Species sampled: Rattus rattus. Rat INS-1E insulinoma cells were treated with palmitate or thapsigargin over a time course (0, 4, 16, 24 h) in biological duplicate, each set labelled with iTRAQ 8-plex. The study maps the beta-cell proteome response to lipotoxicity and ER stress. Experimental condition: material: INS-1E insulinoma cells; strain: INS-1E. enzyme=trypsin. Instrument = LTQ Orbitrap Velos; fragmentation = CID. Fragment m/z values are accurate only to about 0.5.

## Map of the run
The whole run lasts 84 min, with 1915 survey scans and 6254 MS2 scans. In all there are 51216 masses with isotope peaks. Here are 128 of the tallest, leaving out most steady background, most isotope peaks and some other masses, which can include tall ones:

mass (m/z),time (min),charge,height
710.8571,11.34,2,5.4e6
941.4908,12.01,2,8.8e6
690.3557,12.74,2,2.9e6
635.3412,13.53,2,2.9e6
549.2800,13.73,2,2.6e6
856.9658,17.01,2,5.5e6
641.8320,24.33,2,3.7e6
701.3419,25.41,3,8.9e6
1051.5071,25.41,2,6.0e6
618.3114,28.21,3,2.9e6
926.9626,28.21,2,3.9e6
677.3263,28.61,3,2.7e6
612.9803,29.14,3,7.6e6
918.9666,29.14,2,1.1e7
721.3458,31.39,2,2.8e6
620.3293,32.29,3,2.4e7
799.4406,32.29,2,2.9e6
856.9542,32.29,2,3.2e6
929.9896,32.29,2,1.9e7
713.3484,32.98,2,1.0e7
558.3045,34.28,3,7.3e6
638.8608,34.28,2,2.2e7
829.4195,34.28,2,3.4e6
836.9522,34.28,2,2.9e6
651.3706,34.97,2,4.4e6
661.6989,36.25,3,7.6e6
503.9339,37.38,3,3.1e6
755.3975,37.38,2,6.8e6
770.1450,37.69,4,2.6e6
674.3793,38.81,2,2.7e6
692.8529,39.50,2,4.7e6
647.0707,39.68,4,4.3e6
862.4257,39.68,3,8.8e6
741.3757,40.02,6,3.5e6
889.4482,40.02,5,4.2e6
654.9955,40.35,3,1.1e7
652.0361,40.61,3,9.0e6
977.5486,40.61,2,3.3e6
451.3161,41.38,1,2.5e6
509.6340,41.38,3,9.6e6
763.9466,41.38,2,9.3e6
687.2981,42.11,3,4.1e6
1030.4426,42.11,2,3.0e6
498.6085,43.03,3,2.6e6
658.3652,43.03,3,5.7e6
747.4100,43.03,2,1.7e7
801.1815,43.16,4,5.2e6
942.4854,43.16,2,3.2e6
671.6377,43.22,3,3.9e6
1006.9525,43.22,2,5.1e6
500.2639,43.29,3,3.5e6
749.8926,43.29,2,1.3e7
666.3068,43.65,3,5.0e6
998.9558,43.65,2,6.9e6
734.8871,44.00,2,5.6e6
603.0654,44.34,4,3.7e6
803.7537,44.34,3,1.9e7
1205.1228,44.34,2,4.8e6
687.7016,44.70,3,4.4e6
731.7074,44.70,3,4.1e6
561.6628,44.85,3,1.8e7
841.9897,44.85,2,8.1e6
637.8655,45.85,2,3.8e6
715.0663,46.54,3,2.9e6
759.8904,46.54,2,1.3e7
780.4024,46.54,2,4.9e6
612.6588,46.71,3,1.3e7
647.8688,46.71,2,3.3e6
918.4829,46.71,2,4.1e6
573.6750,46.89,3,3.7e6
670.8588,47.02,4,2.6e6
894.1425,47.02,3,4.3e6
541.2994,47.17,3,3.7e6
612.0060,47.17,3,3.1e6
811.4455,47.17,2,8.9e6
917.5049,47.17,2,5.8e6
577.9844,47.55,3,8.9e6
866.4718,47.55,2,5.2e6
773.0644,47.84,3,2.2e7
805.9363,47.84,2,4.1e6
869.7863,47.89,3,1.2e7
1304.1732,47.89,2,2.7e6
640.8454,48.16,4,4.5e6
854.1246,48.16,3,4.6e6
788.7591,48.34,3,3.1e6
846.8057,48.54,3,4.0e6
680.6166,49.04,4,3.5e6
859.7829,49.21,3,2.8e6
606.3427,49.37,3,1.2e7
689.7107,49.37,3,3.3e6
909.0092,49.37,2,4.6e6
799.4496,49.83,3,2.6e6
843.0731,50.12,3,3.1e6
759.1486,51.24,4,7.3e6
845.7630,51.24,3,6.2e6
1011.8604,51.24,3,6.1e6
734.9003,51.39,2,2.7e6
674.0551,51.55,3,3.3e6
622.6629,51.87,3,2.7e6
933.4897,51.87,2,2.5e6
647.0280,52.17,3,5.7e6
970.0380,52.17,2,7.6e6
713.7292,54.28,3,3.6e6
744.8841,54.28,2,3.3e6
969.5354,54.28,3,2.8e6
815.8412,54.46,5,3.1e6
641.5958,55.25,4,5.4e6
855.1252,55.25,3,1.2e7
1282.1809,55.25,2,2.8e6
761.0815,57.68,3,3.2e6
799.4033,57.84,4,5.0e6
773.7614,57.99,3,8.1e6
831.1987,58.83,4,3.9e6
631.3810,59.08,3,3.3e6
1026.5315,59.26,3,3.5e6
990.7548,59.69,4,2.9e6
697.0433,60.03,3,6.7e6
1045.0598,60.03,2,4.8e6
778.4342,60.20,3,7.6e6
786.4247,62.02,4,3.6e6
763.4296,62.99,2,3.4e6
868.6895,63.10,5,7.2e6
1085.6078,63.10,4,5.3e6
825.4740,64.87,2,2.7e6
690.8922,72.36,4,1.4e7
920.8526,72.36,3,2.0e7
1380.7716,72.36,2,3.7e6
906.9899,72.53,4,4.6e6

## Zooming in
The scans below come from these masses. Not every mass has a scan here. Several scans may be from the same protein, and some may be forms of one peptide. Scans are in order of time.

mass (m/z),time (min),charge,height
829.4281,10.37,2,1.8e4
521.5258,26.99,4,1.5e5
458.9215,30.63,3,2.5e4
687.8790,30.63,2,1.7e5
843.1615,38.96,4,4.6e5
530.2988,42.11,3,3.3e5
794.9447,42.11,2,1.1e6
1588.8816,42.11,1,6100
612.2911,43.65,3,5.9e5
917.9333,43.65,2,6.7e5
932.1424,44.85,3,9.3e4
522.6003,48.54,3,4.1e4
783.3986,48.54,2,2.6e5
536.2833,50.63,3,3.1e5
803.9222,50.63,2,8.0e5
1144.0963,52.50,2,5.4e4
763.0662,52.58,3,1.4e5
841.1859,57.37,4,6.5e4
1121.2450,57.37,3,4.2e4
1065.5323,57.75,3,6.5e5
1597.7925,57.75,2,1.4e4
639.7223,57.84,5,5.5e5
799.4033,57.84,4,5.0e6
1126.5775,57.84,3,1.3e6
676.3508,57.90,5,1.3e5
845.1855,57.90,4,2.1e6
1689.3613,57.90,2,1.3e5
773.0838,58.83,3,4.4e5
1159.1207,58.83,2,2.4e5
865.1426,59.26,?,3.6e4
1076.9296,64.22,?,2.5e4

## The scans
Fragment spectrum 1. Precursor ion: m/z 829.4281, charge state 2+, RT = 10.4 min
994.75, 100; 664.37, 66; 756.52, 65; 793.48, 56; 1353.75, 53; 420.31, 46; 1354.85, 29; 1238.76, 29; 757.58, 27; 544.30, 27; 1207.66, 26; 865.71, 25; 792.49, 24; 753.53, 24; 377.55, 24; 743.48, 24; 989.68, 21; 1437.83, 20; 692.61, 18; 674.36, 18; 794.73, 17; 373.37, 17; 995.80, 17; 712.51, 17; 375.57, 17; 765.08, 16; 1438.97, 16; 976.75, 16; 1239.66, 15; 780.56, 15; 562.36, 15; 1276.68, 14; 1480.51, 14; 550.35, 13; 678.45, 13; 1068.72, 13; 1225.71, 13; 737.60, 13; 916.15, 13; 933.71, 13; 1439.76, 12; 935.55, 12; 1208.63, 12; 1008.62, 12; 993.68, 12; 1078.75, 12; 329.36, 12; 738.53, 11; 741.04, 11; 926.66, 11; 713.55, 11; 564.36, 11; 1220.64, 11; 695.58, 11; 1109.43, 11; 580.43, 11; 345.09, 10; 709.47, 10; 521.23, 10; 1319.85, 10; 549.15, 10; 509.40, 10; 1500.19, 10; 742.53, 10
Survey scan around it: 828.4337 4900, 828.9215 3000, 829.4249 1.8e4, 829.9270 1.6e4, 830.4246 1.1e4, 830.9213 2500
Fragment matches: 580.43 [y2], 709.47 [y3], 865.71 [y4], 994.75 [y5], 1238.76 [y7], 420.31 [b1], 664.37 [b3], 793.48 [b4], 1078.75 [b6], 1207.66 [b7], 995.80 [y5 13C], 1208.63 [b7 13C], 1239.66 [y7 13C]
Ranked matches:
#1 (+304.21)-DEDEREEK(+304.21) (99%)
Protein: DNA (cytosine-5)-methyltransferase 1 (Dnmt1, Q9Z330, Rattus norvegicus)

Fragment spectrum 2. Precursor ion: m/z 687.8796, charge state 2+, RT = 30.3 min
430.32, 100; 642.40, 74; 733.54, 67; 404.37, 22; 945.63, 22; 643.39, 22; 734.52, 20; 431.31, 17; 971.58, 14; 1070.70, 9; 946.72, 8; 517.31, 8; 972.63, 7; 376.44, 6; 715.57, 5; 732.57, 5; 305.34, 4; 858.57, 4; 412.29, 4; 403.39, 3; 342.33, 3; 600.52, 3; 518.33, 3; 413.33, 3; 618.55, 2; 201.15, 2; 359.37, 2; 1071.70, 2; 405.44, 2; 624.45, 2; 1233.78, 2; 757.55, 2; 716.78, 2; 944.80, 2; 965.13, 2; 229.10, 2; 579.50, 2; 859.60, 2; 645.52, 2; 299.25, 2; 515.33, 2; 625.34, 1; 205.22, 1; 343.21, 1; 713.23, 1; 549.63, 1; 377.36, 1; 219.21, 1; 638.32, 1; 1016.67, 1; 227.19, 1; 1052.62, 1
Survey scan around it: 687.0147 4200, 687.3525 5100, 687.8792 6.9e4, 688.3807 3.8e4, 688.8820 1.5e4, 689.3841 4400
Fragment matches: 359.37 [y3], 430.32 [y4], 642.40 [y6], 858.57 [y8], 971.58 [y9], 404.37 [b1], 517.31 [b2], 618.55 [b3], 733.54 [b4], 945.63 [b6], 1016.67 [b7], 342.33 [y3-17], 412.29 [y4-18], 624.45 [y6-18], 600.52 [b3-18], 715.57 [b4-18], 376.44 [a1], 405.44 [b1 13C], 431.31 [y4 13C], 518.33 [b2 13C], 643.39 [y6 13C], 734.52 [b4 13C], 859.60 [y8 13C], 946.72 [b6 13C], 972.63 [y9 13C]
Ranked matches:
#1 (+304.21)-VLTDPDAPSR (99%)
Protein: Phosphatidylethanolamine-binding protein 1 (Pebp1, P31044, Rattus norvegicus)

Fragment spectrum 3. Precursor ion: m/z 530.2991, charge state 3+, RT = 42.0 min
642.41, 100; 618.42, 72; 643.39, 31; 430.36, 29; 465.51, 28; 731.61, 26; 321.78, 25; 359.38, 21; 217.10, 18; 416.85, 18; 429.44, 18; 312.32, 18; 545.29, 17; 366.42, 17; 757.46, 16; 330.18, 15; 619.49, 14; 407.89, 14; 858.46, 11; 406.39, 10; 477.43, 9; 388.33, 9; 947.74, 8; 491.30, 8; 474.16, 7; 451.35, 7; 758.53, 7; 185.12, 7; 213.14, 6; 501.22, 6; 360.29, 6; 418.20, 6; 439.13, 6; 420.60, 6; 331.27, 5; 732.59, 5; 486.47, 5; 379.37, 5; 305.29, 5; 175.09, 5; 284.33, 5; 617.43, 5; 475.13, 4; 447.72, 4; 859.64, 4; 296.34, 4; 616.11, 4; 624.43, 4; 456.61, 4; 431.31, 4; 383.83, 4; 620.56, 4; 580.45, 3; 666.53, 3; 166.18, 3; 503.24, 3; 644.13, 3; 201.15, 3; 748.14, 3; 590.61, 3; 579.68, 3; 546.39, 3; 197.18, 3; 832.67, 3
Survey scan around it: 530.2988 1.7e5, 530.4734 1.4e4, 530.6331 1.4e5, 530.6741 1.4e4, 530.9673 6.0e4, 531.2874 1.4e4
Against scan 2, the neutral mass is about 214.13 Da heavier. Recurring here: that scan's y3, y4, y6 and y8. Shifted by that mass: that scan's b1 to 618.42 (b3 here), b2 to 731.61 (b4 here), b3 to 832.67 (b5 here), b4 to 947.74 (b6 here).
Fragment matches: 359.38 [y3], 430.36 [y4], 545.29 [y5], 642.41 [y6], 321.78 [y6^2], 757.46 [y7], 379.37 [y7^2], 858.46 [y8], 486.47 [y9^2], 406.39 [b1], 618.42 [b3], 731.61 [b4], 366.42 [b4^2], 832.67 [b5], 416.85 [b5^2], 947.74 [b6], 580.45 [b8^2], 624.43 [y6-18], 477.43 [y9-18^2], 465.51 [b6-18^2], 590.61 [a3], 360.29 [y3 13C], 431.31 [y4 13C], 546.39 [y5 13C], 619.49 [b3 13C], 643.39 [y6 13C], 732.59 [b4 13C], 758.53 [y7 13C], 859.64 [y8 13C]
Ranked matches:
#1 (+304.21)-TLVLTDPDAPSR (99%)
Protein: Phosphatidylethanolamine-binding protein 1 (Pebp1, P31044, Rattus norvegicus)

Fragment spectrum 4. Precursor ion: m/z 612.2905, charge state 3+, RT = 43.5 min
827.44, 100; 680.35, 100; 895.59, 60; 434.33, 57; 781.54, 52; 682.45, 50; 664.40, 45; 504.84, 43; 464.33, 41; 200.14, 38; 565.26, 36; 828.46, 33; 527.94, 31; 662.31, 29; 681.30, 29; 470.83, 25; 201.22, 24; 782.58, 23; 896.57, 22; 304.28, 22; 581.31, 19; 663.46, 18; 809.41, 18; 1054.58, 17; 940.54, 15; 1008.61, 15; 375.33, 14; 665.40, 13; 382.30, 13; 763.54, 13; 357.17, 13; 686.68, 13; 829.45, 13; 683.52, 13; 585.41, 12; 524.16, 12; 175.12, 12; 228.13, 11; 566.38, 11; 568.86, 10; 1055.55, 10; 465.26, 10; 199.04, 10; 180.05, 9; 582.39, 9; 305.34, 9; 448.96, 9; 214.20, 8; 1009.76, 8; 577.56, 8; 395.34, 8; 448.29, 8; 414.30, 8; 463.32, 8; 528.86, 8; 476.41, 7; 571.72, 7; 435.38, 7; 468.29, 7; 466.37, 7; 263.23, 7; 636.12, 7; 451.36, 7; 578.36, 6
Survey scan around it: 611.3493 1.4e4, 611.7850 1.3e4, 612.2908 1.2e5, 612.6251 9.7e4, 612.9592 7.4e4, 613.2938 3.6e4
Fragment matches: 175.12 [y1], 304.28 [y2], 464.33 [y3], 565.26 [y4], 680.35 [y5], 827.44 [y6], 414.30 [y6^2], 940.54 [y7], 470.83 [y7^2], 1054.58 [y8], 527.94 [y8^2], 577.56 [y9^2], 434.33 [b1], 581.31 [b2], 682.45 [b3], 781.54 [b4], 895.59 [b5], 1008.61 [b6], 504.84 [b6^2], 636.12 [b8^2], 686.68 [b9^2], 662.31 [y5-18], 809.41 [y6-18], 664.40 [b3-18], 763.54 [b4-18], 435.38 [b1 13C], 465.26 [y3 13C], 566.38 [y4 13C], 582.39 [b2 13C], 665.40 [b3-18 13C], 681.30 [y5 13C], 683.52 [b3 13C], 782.58 [b4 13C], 828.46 [y6 13C], 896.57 [b5 13C], 1009.76 [b6 13C], 1055.55 [y8 13C]
Ranked matches:
#1 (+304.21)-EFTVNIM(+15.99)DTC(+57.02)ER (99%)
Protein: DnaJ homolog subfamily A member 3, mitochondrial (Dnaja3, A6K4R9, Rattus norvegicus)

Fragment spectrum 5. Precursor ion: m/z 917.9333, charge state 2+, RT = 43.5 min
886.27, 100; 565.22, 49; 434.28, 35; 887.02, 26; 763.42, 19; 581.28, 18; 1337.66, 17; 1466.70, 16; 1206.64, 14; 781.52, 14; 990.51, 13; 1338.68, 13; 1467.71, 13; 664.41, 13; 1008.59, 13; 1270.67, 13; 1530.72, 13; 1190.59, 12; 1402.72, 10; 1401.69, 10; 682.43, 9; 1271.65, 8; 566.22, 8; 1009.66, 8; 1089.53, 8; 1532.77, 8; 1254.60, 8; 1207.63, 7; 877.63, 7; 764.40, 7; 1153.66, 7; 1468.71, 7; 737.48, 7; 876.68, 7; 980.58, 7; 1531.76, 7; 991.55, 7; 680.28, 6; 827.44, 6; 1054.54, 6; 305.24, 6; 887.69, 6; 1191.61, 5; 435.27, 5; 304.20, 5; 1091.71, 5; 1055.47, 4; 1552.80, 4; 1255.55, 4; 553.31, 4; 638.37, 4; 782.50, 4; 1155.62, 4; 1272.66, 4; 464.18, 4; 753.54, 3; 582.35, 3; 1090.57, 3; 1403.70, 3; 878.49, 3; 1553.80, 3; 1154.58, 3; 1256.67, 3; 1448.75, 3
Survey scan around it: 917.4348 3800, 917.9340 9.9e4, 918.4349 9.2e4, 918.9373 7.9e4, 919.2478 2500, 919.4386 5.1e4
The same neutral mass as scan 4, at another charge and at about the same time. Recurring here: that scan's b4, b6, y2, y3, y4, y5, y6 and y8.
Fragment matches: 304.20 [y2], 464.18 [y3], 565.22 [y4], 680.28 [y5], 827.44 [y6], 1054.54 [y8], 1153.66 [y9], 1254.60 [y10], 1401.69 [y11], 434.28 [b1], 581.28 [b2], 682.43 [b3], 781.52 [b4], 1008.59 [b6], 1155.62 [b7], 1270.67 [b8], 1531.76 [b10], 664.41 [b3-18], 763.42 [b4-18], 877.63 [b5-18], 990.51 [b6-18], 553.31 [a2], 753.54 [a4], 980.58 [a6], 435.27 [b1 13C], 566.22 [y4 13C], 582.35 [b2 13C], 782.50 [b4 13C], 1009.66 [b6 13C], 1055.47 [y8 13C], 1154.58 [y9 13C], 1255.55 [y10 13C], 1271.65 [b8 13C], 1402.72 [y11 13C], 1532.77 [b10 13C]
Ranked matches:
#1 (+304.21)-EFTVNIM(+15.99)DTC(+57.02)ER (99%)
Protein: DnaJ homolog subfamily A member 3, mitochondrial (Dnaja3, A6K4R9, Rattus norvegicus)

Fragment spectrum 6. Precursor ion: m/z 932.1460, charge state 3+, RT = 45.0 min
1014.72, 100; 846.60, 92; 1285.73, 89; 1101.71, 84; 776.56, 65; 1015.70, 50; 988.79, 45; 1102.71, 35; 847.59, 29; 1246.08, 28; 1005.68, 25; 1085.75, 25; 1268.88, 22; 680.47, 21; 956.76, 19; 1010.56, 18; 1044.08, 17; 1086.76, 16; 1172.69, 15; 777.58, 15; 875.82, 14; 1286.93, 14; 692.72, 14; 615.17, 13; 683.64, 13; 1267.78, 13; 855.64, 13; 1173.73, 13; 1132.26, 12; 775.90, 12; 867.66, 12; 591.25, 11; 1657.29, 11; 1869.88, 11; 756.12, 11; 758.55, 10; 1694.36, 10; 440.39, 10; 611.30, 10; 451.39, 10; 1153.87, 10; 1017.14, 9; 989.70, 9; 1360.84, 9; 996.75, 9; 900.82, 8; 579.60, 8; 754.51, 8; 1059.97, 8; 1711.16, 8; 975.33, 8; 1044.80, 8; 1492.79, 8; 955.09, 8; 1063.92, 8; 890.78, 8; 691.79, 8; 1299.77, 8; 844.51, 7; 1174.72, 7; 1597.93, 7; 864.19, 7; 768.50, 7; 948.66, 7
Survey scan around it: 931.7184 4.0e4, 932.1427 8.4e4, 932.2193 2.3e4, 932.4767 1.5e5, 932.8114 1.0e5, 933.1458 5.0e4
Fragment matches: 846.60 [y8], 1014.72 [y10], 1085.75 [y11], 1059.97 [y21^2], 776.56 [b5], 988.79 [b7], 1101.71 [b8], 1285.73 [b10], 975.33 [b17^2], 996.75 [y10-18], 1492.79 [y15-17], 758.55 [b5-18], 1267.78 [b10-18], 855.64 [b14^2 or b6-18], 777.58 [b5 13C], 989.70 [b7 13C], 1015.70 [y10 13C], 1086.76 [y11 13C]
Ranked matches:
#1 (+304.21)-AAETVPDLPSPPTEAPAPASNTSNR (90%)
Protein: Target of myb1 like 2 membrane trafficking protein (Tom1l2, A0A8I5ZP70, Rattus norvegicus)

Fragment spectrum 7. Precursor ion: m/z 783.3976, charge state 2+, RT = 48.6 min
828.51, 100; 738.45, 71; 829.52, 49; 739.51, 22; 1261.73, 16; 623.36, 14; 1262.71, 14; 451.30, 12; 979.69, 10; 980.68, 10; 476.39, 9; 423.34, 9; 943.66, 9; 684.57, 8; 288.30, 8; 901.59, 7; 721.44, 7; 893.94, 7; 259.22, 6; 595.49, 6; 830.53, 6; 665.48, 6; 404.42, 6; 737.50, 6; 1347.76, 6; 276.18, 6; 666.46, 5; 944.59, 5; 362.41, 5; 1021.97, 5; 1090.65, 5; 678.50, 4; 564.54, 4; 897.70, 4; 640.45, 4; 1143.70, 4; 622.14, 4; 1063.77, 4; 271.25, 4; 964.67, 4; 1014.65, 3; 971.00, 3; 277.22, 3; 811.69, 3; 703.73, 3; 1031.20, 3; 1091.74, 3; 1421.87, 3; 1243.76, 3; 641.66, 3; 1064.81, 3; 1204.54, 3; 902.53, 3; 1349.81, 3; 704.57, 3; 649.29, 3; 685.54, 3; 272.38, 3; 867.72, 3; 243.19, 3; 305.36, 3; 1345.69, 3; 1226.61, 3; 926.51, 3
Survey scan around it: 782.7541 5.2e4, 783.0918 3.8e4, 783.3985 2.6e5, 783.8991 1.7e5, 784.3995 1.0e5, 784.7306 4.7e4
Fragment matches: 276.18 [y2], 423.34 [y3], 665.48 [y5], 828.51 [y6], 943.66 [y7], 1090.65 [y8], 362.41 [b1], 476.39 [b2], 623.36 [b3], 738.45 [b4], 901.59 [b5], 1014.65 [b6], 1143.70 [b7], 259.22 [y2-17], 926.51 [y7-17], 721.44 [b4-17], 595.49 [a3], 739.51 [b4 13C], 829.52 [y6 13C], 902.53 [b5 13C], 944.59 [y7 13C], 1091.74 [y8 13C]
Ranked matches:
#1 (+304.21)-GNFN(+0.98)YIEFTR (99%)
Protein: Myosin regulatory light chain RLC-A (Rlc-a, P13832, Rattus norvegicus) (or a close relative)

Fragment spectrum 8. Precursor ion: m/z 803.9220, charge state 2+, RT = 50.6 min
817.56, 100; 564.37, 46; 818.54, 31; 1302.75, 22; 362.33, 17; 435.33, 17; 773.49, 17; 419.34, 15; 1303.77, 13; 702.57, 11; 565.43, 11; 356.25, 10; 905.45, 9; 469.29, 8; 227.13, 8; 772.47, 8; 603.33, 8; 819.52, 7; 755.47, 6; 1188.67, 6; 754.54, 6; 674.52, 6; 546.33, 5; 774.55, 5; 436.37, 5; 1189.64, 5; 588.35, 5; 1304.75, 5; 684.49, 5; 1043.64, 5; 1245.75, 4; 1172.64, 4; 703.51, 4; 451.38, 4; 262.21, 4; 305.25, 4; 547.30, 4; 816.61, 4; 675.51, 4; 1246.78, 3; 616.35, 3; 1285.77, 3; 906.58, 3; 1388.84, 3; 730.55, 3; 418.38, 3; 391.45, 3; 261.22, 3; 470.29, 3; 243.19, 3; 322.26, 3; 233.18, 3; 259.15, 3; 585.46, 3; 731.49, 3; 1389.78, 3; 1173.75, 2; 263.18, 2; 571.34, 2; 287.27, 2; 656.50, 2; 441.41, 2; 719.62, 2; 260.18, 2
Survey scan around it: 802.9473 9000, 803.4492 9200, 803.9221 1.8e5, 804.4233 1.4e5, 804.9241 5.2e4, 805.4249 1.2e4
Fragment matches: 322.26 [y2], 435.33 [y3], 564.37 [y4], 905.45 [y7], 1188.67 [y10], 1245.75 [y11], 362.33 [b1], 419.34 [b2], 603.33 [b4], 702.57 [b5], 817.56 [b6], 1043.64 [b8], 1172.64 [b9], 1285.77 [b10], 305.25 [y2-17], 418.38 [y3-17], 772.47 [y6-18], 773.49 [y6-17], 585.46 [b4-18], 684.49 [b5-18], 391.45 [a2], 674.52 [a5], 436.37 [y3 13C], 565.43 [y4 13C], 703.51 [b5 13C], 774.55 [y6-17 13C], 818.54 [b6 13C], 906.58 [y7 13C], 1173.75 [b9 13C], 1189.64 [y10 13C], 1246.78 [y11 13C]
Ranked matches:
#1 (+304.21)-GGPSVDPEELFR (99%)
Protein: DnaJ homolog subfamily A member 3, mitochondrial (Dnaja3, A6K4R9, Rattus norvegicus)

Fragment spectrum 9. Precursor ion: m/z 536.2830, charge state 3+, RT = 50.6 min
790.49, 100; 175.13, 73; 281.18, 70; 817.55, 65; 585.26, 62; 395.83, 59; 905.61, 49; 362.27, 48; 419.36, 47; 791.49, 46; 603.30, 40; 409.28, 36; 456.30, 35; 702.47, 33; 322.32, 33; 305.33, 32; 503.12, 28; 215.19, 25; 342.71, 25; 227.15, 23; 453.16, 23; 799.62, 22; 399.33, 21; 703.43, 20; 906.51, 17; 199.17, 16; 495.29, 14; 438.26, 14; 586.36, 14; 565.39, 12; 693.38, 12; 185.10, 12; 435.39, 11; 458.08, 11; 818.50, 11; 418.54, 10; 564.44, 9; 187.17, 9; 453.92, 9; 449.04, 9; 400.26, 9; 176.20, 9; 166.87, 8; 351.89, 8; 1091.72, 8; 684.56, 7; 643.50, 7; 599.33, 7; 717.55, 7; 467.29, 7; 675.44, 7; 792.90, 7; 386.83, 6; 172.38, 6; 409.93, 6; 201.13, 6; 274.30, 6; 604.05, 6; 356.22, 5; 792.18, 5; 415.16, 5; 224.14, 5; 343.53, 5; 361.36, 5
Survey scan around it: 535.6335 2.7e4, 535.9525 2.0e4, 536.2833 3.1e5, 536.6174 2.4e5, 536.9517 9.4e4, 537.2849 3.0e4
Same neutral mass as scan 8, in a different charge state and at about the same time. Shared peaks include scan 8's b2, b4, b5, b6, y2, y3, y4 and y7.
Fragment matches: 175.13 [y1], 322.32 [y2], 435.39 [y3], 564.44 [y4], 693.38 [y5], 790.49 [y6], 395.83 [y6^2], 905.61 [y7], 453.16 [y7^2], 503.12 [y8^2], 1091.72 [y9], 362.27 [b1], 419.36 [b2], 603.30 [b4], 702.47 [b5], 351.89 [b5^2], 817.55 [b6], 409.28 [b6^2], 458.08 [b7^2], 643.50 [b10^2], 675.44 [y5-18], 386.83 [y6-18^2], 684.56 [b5-18], 449.04 [b7-18^2], 703.43 [b5 13C], 791.49 [y6 13C], 818.50 [b6 13C], 906.51 [y7 13C]
Ranked matches:
#1 (+304.21)-GGPSVDPEELFR (99%)
Protein: DnaJ homolog subfamily A member 3, mitochondrial (Dnaja3, A6K4R9, Rattus norvegicus)

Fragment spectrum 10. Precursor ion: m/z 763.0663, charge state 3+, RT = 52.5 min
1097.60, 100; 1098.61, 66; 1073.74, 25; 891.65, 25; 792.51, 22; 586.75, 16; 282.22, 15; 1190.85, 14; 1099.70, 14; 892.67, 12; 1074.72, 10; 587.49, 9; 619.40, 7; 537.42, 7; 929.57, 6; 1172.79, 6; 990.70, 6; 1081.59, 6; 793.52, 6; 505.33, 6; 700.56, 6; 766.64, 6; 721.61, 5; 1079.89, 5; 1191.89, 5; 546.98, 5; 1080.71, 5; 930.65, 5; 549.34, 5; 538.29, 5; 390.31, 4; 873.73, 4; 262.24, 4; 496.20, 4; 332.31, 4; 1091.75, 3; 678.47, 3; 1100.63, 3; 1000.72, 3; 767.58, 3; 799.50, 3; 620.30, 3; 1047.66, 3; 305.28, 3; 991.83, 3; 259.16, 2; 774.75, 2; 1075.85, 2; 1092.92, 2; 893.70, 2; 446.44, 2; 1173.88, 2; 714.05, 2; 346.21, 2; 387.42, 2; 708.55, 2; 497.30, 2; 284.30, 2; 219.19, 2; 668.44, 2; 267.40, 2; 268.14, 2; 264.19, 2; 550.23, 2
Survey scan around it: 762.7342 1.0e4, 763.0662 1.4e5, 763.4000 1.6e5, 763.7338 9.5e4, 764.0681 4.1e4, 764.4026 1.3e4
Fragment matches: 390.31 [y3], 505.33 [y4], 619.40 [y5], 929.57 [y7], 1097.60 [y9], 549.34 [y9^2], 721.61 [b4], 792.51 [b5], 891.65 [b6], 990.70 [b7], 1091.75 [b8], 1190.85 [b9], 1073.74 [b8-18], 1172.79 [b9-18], 620.30 [y5 13C], 793.52 [b5 13C], 892.67 [b6 13C], 930.65 [y7 13C], 991.83 [b7 13C], 1092.92 [b8 13C], 1098.61 [y9 13C], 1173.88 [b9-18 13C], 1191.89 [b9 13C]
Ranked matches:
#1 (+304.21)-TVTN(+0.98)AVVTVPAYFNDSQR (95%)
Protein: Heat shock cognate 71 kDa protein (Hspa8, P63018, Rattus norvegicus)

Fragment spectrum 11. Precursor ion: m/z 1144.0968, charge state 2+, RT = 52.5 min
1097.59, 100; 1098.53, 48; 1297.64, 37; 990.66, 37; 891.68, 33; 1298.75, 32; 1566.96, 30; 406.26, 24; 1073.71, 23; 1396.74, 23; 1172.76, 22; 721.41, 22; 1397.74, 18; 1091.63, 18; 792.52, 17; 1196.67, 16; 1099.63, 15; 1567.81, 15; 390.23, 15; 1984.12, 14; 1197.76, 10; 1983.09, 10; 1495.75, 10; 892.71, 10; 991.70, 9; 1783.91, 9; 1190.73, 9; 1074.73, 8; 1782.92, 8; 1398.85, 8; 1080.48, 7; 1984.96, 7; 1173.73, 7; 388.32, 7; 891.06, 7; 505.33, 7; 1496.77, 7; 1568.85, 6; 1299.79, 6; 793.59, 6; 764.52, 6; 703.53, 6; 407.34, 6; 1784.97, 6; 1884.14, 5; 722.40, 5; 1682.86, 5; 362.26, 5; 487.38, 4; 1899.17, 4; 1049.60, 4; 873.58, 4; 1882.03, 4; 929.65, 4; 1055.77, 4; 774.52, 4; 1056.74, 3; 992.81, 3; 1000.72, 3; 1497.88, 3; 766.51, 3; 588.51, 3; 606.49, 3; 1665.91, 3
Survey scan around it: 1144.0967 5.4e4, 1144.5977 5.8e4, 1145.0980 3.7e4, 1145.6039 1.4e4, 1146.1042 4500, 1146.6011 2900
Same neutral mass as scan 10, at another charge and at about the same time. The peaks in common include scan 10's b5, b6, b7, b8, b9, y3, y7 and y9.
Fragment matches: 390.23 [y3], 766.51 [y6], 929.65 [y7], 1097.59 [y9], 1196.67 [y10], 1297.64 [y11], 1396.74 [y12], 1495.75 [y13], 1566.96 [y14], 1782.92 [y16], 1882.03 [y17], 406.26 [b1], 606.49 [b3], 721.41 [b4], 792.52 [b5], 891.68 [b6], 990.66 [b7], 1091.63 [b8], 1190.73 [b9], 1080.48 [y9-17], 487.38 [b2-18], 588.51 [b3-18], 703.53 [b4-18], 774.52 [b5-18], 873.58 [b6-18], 1073.71 [b8-18], 1172.76 [b9-18], 764.52 [a5], 407.34 [b1 13C], 722.40 [b4 13C], 793.59 [b5 13C], 892.71 [b6 13C], 991.70 [b7 13C], 1098.53 [y9 13C], 1197.76 [y10 13C], 1298.75 [y11 13C], 1397.74 [y12 13C], 1496.77 [y13 13C], 1567.81 [y14 13C], 1783.91 [y16 13C]
Ranked matches:
#1 (+304.21)-TVTN(+0.98)AVVTVPAYFNDSQR (98%)
Protein: Heat shock cognate 71 kDa protein (Hspa8, P63018, Rattus norvegicus)

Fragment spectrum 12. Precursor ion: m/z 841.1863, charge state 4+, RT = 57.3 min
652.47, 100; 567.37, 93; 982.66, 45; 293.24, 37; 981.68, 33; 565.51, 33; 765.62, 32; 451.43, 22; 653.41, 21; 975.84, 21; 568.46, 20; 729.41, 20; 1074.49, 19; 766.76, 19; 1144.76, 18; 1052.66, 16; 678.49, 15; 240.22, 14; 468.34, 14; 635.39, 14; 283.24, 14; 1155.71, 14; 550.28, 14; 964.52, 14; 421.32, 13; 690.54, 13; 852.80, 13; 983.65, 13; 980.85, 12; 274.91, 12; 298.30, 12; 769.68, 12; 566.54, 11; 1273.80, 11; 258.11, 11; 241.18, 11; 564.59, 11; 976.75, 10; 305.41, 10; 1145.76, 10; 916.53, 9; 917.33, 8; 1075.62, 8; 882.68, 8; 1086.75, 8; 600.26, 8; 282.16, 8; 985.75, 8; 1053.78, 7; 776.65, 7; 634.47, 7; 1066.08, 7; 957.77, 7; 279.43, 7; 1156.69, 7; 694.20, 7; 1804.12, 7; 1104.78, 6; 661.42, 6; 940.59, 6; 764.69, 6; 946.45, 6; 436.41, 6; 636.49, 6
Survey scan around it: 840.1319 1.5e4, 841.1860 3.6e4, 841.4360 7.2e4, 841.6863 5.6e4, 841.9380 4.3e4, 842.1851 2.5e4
Fragment matches: 451.43 [y1], 565.51 [y2], 283.24 [y2^2], 652.47 [y3], 765.62 [y4], 975.84 [y6], 1104.78 [y7], 690.54 [y9^2], 852.80 [y12^2], 916.53 [y13^2], 980.85 [y14^2], 468.34 [b1], 567.37 [b2], 882.68 [b4], 981.68 [b5], 1144.76 [b6], 1273.80 [b7], 634.47 [y3-18], 635.39 [y3-17], 957.77 [y6-18], 1086.75 [y7-18], 566.54 [y2 13C], 568.46 [b2 13C], 636.49 [y3-17 13C], 653.41 [y3 13C], 766.76 [y4 13C], 976.75 [y6 13C], 1145.76 [b6 13C]
Ranked matches:
#1 (+304.21)-YVW(+15.99)LVYEQEQPLNC(+57.02)DEPILSNK(+304.21) (90%)
Protein: Phosphatidylethanolamine-binding protein 1 (Pebp1, P31044, Rattus norvegicus)

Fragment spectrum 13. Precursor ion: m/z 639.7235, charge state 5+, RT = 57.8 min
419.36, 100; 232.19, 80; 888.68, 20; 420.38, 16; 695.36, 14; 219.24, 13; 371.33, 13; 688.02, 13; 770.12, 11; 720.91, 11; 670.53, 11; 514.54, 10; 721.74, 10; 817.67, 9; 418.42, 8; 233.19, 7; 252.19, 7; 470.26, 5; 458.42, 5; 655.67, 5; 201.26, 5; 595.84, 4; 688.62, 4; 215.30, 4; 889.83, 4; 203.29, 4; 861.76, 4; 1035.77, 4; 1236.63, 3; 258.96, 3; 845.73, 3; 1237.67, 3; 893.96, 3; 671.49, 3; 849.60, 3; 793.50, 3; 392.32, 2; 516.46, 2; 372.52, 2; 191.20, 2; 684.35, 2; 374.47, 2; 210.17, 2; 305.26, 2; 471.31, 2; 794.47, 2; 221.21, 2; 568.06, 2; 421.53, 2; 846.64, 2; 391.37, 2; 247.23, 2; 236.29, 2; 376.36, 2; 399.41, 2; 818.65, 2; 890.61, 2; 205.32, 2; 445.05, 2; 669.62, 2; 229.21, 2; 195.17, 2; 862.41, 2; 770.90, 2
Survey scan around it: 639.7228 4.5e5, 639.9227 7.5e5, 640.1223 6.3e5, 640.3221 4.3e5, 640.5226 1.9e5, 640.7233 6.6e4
Fragment matches: 232.19 [y2], 458.42 [y8^2], 514.54 [y14^3], 688.02 [y18^3], 720.91 [y19^3], 770.12 [y20^3], 861.76 [y23^3], 419.36 [b1], 516.46 [b2], 670.53 [b4], 817.67 [b5], 888.68 [b6], 1035.77 [b7], 215.30 [y2-17], 420.38 [b1 13C], 671.49 [b4 13C], 818.65 [b5 13C], 889.83 [b6 13C]
Ranked matches:
#1 (+304.21)-NPPGFAFVEFEDPRDAADAVRELDGR (99%)
Protein: Serine/arginine-rich splicing factor 3 (Srsf3, Q0ZFS8, Rattus norvegicus)

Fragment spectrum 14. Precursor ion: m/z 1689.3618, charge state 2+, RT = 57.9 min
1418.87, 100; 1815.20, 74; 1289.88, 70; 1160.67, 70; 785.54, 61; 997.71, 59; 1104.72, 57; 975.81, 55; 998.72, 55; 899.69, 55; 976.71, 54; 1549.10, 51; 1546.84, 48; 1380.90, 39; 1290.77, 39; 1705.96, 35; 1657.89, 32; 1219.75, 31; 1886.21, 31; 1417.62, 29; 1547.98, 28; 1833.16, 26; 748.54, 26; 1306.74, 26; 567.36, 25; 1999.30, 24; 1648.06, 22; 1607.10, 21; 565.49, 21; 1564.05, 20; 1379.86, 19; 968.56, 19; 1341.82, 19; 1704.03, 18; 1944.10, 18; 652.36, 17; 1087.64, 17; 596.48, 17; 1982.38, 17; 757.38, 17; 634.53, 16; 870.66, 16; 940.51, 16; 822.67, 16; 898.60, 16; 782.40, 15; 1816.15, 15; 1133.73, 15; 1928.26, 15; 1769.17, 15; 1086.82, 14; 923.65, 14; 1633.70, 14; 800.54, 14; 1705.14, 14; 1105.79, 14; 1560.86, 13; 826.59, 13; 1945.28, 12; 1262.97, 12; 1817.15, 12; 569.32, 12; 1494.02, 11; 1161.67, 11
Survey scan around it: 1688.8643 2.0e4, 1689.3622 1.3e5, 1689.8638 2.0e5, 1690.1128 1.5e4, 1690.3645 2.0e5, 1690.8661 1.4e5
Compared with scan 12, this peptide measures about 15.99 Da heavier. The peaks in common include scan 12's b2, y2, y3, y6 and y7. Moved by the same mass: scan 12's b4 to 898.60, b5 to 997.71, b6 to 1160.67, b7 to 1289.88.
Fragment matches: 565.49 [y2], 652.36 [y3], 975.81 [y6], 1104.72 [y7], 1219.75 [y8], 1379.86 [y9], 1494.02 [y10], 1607.10 [y11], 1704.03 [y12], 567.36 [b2], 785.54 [b3], 898.60 [b4], 997.71 [b5], 1160.67 [b6], 1289.88 [b7], 1417.62 [b8], 1546.84 [b9], 1999.30 [b13], 634.53 [y3-18], 748.54 [y4-17], 1087.64 [y7-17], 1944.10 [y14-17], 1657.89 [b10-17], 757.38 [a3], 870.66 [a4], 1105.79 [y7 13C], 1161.67 [b6 13C], 1290.77 [b7 13C], 1547.98 [b9 13C], 1705.14 [y12 13C], 1945.28 [y14-17 13C]
Ranked matches:
#1 (+304.21)-YVW(+31.99)LVYEQEQPLNC(+57.02)DEPILSNK(+304.21) (90%)
Protein: Phosphatidylethanolamine-binding protein 1 (Pebp1, P31044, Rattus norvegicus)

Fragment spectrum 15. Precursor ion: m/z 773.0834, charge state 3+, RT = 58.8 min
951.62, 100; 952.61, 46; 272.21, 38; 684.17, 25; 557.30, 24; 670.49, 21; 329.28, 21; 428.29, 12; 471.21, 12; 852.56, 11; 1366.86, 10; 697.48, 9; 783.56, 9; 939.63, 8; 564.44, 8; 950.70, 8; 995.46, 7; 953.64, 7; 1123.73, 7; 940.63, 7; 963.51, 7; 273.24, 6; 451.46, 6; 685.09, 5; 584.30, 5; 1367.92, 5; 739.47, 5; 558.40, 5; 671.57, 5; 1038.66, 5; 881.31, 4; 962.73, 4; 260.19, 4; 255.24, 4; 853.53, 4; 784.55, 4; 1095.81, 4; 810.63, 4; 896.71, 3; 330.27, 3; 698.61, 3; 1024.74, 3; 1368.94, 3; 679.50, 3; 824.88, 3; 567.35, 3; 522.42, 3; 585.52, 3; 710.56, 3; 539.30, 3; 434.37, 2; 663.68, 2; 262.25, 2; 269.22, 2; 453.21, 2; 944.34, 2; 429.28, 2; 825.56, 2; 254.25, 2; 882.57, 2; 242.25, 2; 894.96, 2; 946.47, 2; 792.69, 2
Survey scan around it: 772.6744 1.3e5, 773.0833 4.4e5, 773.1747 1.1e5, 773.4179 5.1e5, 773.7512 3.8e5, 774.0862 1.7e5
Fragment matches: 272.21 [y2], 329.28 [y3], 428.29 [y4], 557.30 [y5], 670.49 [y6], 783.56 [y7], 896.71 [y8], 1366.86 [y13], 684.17 [y13^2], 434.37 [b1], 739.47 [b3], 852.56 [b4], 951.62 [b5], 254.25 [y2-18], 255.24 [y2-17], 429.28 [y4 13C], 558.40 [y5 13C], 671.57 [y6 13C], 784.55 [y7 13C], 853.53 [b4 13C], 952.61 [b5 13C], 1367.92 [y13 13C]
Ranked matches:
#1 (+304.21)-ESW(+31.99)LVPGSNDLLLEVGPR (85%)
#2 something unlisted (15%)
Protein: Phosphoribosylformylglycinamidine synthase (Pfas, D4AB17, Rattus norvegicus)

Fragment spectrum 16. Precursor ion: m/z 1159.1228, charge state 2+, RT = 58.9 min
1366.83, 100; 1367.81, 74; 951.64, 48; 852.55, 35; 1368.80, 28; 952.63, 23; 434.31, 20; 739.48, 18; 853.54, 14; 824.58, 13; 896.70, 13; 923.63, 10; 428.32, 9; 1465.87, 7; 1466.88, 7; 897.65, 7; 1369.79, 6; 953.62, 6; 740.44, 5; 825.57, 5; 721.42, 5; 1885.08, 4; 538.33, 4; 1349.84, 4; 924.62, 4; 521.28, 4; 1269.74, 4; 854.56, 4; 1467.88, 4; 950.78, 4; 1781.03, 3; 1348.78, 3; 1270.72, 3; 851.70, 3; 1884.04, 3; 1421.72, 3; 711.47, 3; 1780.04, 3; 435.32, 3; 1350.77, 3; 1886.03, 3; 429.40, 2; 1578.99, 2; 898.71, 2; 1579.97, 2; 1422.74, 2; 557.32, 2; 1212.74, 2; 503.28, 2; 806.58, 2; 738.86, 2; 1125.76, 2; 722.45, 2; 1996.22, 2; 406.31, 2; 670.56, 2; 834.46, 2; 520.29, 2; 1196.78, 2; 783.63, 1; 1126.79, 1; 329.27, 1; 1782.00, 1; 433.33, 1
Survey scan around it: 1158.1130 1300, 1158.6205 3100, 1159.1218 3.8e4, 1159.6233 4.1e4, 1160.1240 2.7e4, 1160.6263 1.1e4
The same neutral mass as scan 15, at another charge and at about the same time. The peaks in common include that scan's b5, y3, y4, y5, y6, y7, y8 and y13.
Fragment matches: 329.27 [y3], 428.32 [y4], 557.32 [y5], 670.56 [y6], 783.63 [y7], 896.70 [y8], 1125.76 [y10], 1212.74 [y11], 1269.74 [y12], 1366.83 [y13], 1465.87 [y14], 1578.99 [y15], 1884.04 [y17], 434.31 [b1], 521.28 [b2], 739.48 [b3], 852.55 [b4], 951.64 [b5], 1421.72 [b10], 1348.78 [y13-18], 1349.84 [y13-17], 1780.04 [y16-17], 503.28 [b2-18], 721.42 [b3-18], 834.46 [b4-18], 406.31 [a1], 711.47 [a3], 824.58 [a4], 923.63 [a5], 429.40 [y4 13C], 435.32 [b1 13C], 740.44 [b3 13C], 853.54 [b4 13C], 897.65 [y8 13C], 952.63 [b5 13C], 1126.79 [y10 13C], 1270.72 [y12 13C], 1350.77 [y13-17 13C], 1367.81 [y13 13C], 1422.74 [b10 13C], 1466.88 [y14 13C], 1579.97 [y15 13C], 1781.03 [y16-17 13C], 1885.08 [y17 13C]
Ranked matches:
#1 (+304.21)-ESW(+31.99)LVPGSNDLLLEVGPR (90%)
Protein: Phosphoribosylformylglycinamidine synthase (Pfas, D4AB17, Rattus norvegicus)

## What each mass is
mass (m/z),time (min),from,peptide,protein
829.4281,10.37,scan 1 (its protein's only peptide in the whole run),(+304.21)-DEDEREEK(+304.21),Dnmt1 (rests on one peptide)
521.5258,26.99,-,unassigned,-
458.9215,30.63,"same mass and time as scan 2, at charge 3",(+304.21)-VLTDPDAPSR,Pebp1
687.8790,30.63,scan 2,(+304.21)-VLTDPDAPSR,Pebp1
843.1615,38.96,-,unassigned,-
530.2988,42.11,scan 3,(+304.21)-TLVLTDPDAPSR,Pebp1
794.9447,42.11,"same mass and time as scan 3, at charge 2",(+304.21)-TLVLTDPDAPSR,Pebp1
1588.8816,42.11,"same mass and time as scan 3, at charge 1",(+304.21)-TLVLTDPDAPSR,Pebp1
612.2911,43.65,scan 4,(+304.21)-EFTVNIM(+15.99)DTC(+57.02)ER,Dnaja3
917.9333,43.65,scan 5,(+304.21)-EFTVNIM(+15.99)DTC(+57.02)ER,Dnaja3
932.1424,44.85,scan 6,(+304.21)-AAETVPDLPSPPTEAPAPASNTSNR,Tom1l2
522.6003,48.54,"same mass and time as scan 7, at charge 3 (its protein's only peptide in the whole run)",(+304.21)-GNFN(+0.98)YIEFTR,Rlc-a (or a close relative) (rests on one peptide)
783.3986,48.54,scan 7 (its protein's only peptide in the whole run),(+304.21)-GNFN(+0.98)YIEFTR,Rlc-a (or a close relative) (rests on one peptide)
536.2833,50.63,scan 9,(+304.21)-GGPSVDPEELFR,Dnaja3
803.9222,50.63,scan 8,(+304.21)-GGPSVDPEELFR,Dnaja3
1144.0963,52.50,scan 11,(+304.21)-TVTN(+0.98)AVVTVPAYFNDSQR,Hspa8
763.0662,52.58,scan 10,(+304.21)-TVTN(+0.98)AVVTVPAYFNDSQR,Hspa8
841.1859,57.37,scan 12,(+304.21)-YVW(+15.99)LVYEQEQPLNC(+57.02)DEPILSNK(+304.21),Pebp1
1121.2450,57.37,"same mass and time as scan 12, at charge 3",(+304.21)-YVW(+15.99)LVYEQEQPLNC(+57.02)DEPILSNK(+304.21),Pebp1
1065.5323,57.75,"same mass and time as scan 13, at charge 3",(+304.21)-NPPGFAFVEFEDPRDAADAVRELDGR,Srsf3
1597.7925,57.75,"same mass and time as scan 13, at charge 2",(+304.21)-NPPGFAFVEFEDPRDAADAVRELDGR,Srsf3
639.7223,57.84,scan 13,(+304.21)-NPPGFAFVEFEDPRDAADAVRELDGR,Srsf3
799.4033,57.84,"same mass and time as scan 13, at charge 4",(+304.21)-NPPGFAFVEFEDPRDAADAVRELDGR,Srsf3
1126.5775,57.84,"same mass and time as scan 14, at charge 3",(+304.21)-YVW(+31.99)LVYEQEQPLNC(+57.02)DEPILSNK(+304.21),Pebp1
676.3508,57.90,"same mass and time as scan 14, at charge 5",(+304.21)-YVW(+31.99)LVYEQEQPLNC(+57.02)DEPILSNK(+304.21),Pebp1
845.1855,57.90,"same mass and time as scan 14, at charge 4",(+304.21)-YVW(+31.99)LVYEQEQPLNC(+57.02)DEPILSNK(+304.21),Pebp1
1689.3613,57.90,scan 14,(+304.21)-YVW(+31.99)LVYEQEQPLNC(+57.02)DEPILSNK(+304.21),Pebp1
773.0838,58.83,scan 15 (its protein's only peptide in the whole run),(+304.21)-ESW(+31.99)LVPGSNDLLLEVGPR,Pfas (rests on one peptide)
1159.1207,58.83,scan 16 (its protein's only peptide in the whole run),(+304.21)-ESW(+31.99)LVPGSNDLLLEVGPR,Pfas (rests on one peptide)
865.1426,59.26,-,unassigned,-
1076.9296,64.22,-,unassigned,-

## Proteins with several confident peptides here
- Scans 2, 3, 12 and 14: 3 peptides of Phosphatidylethanolamine-binding protein 1 (Pebp1, P31044, Rattus norvegicus). These scans cover residues 65-76 and 120-141 of its 187 residues.
- Scans 4, 5, 8 and 9: 2 peptides of DnaJ homolog subfamily A member 3, mitochondrial (Dnaja3, A6K4R9, Rattus norvegicus). These scans cover residues 176-187 and 227-238 of its 480 residues.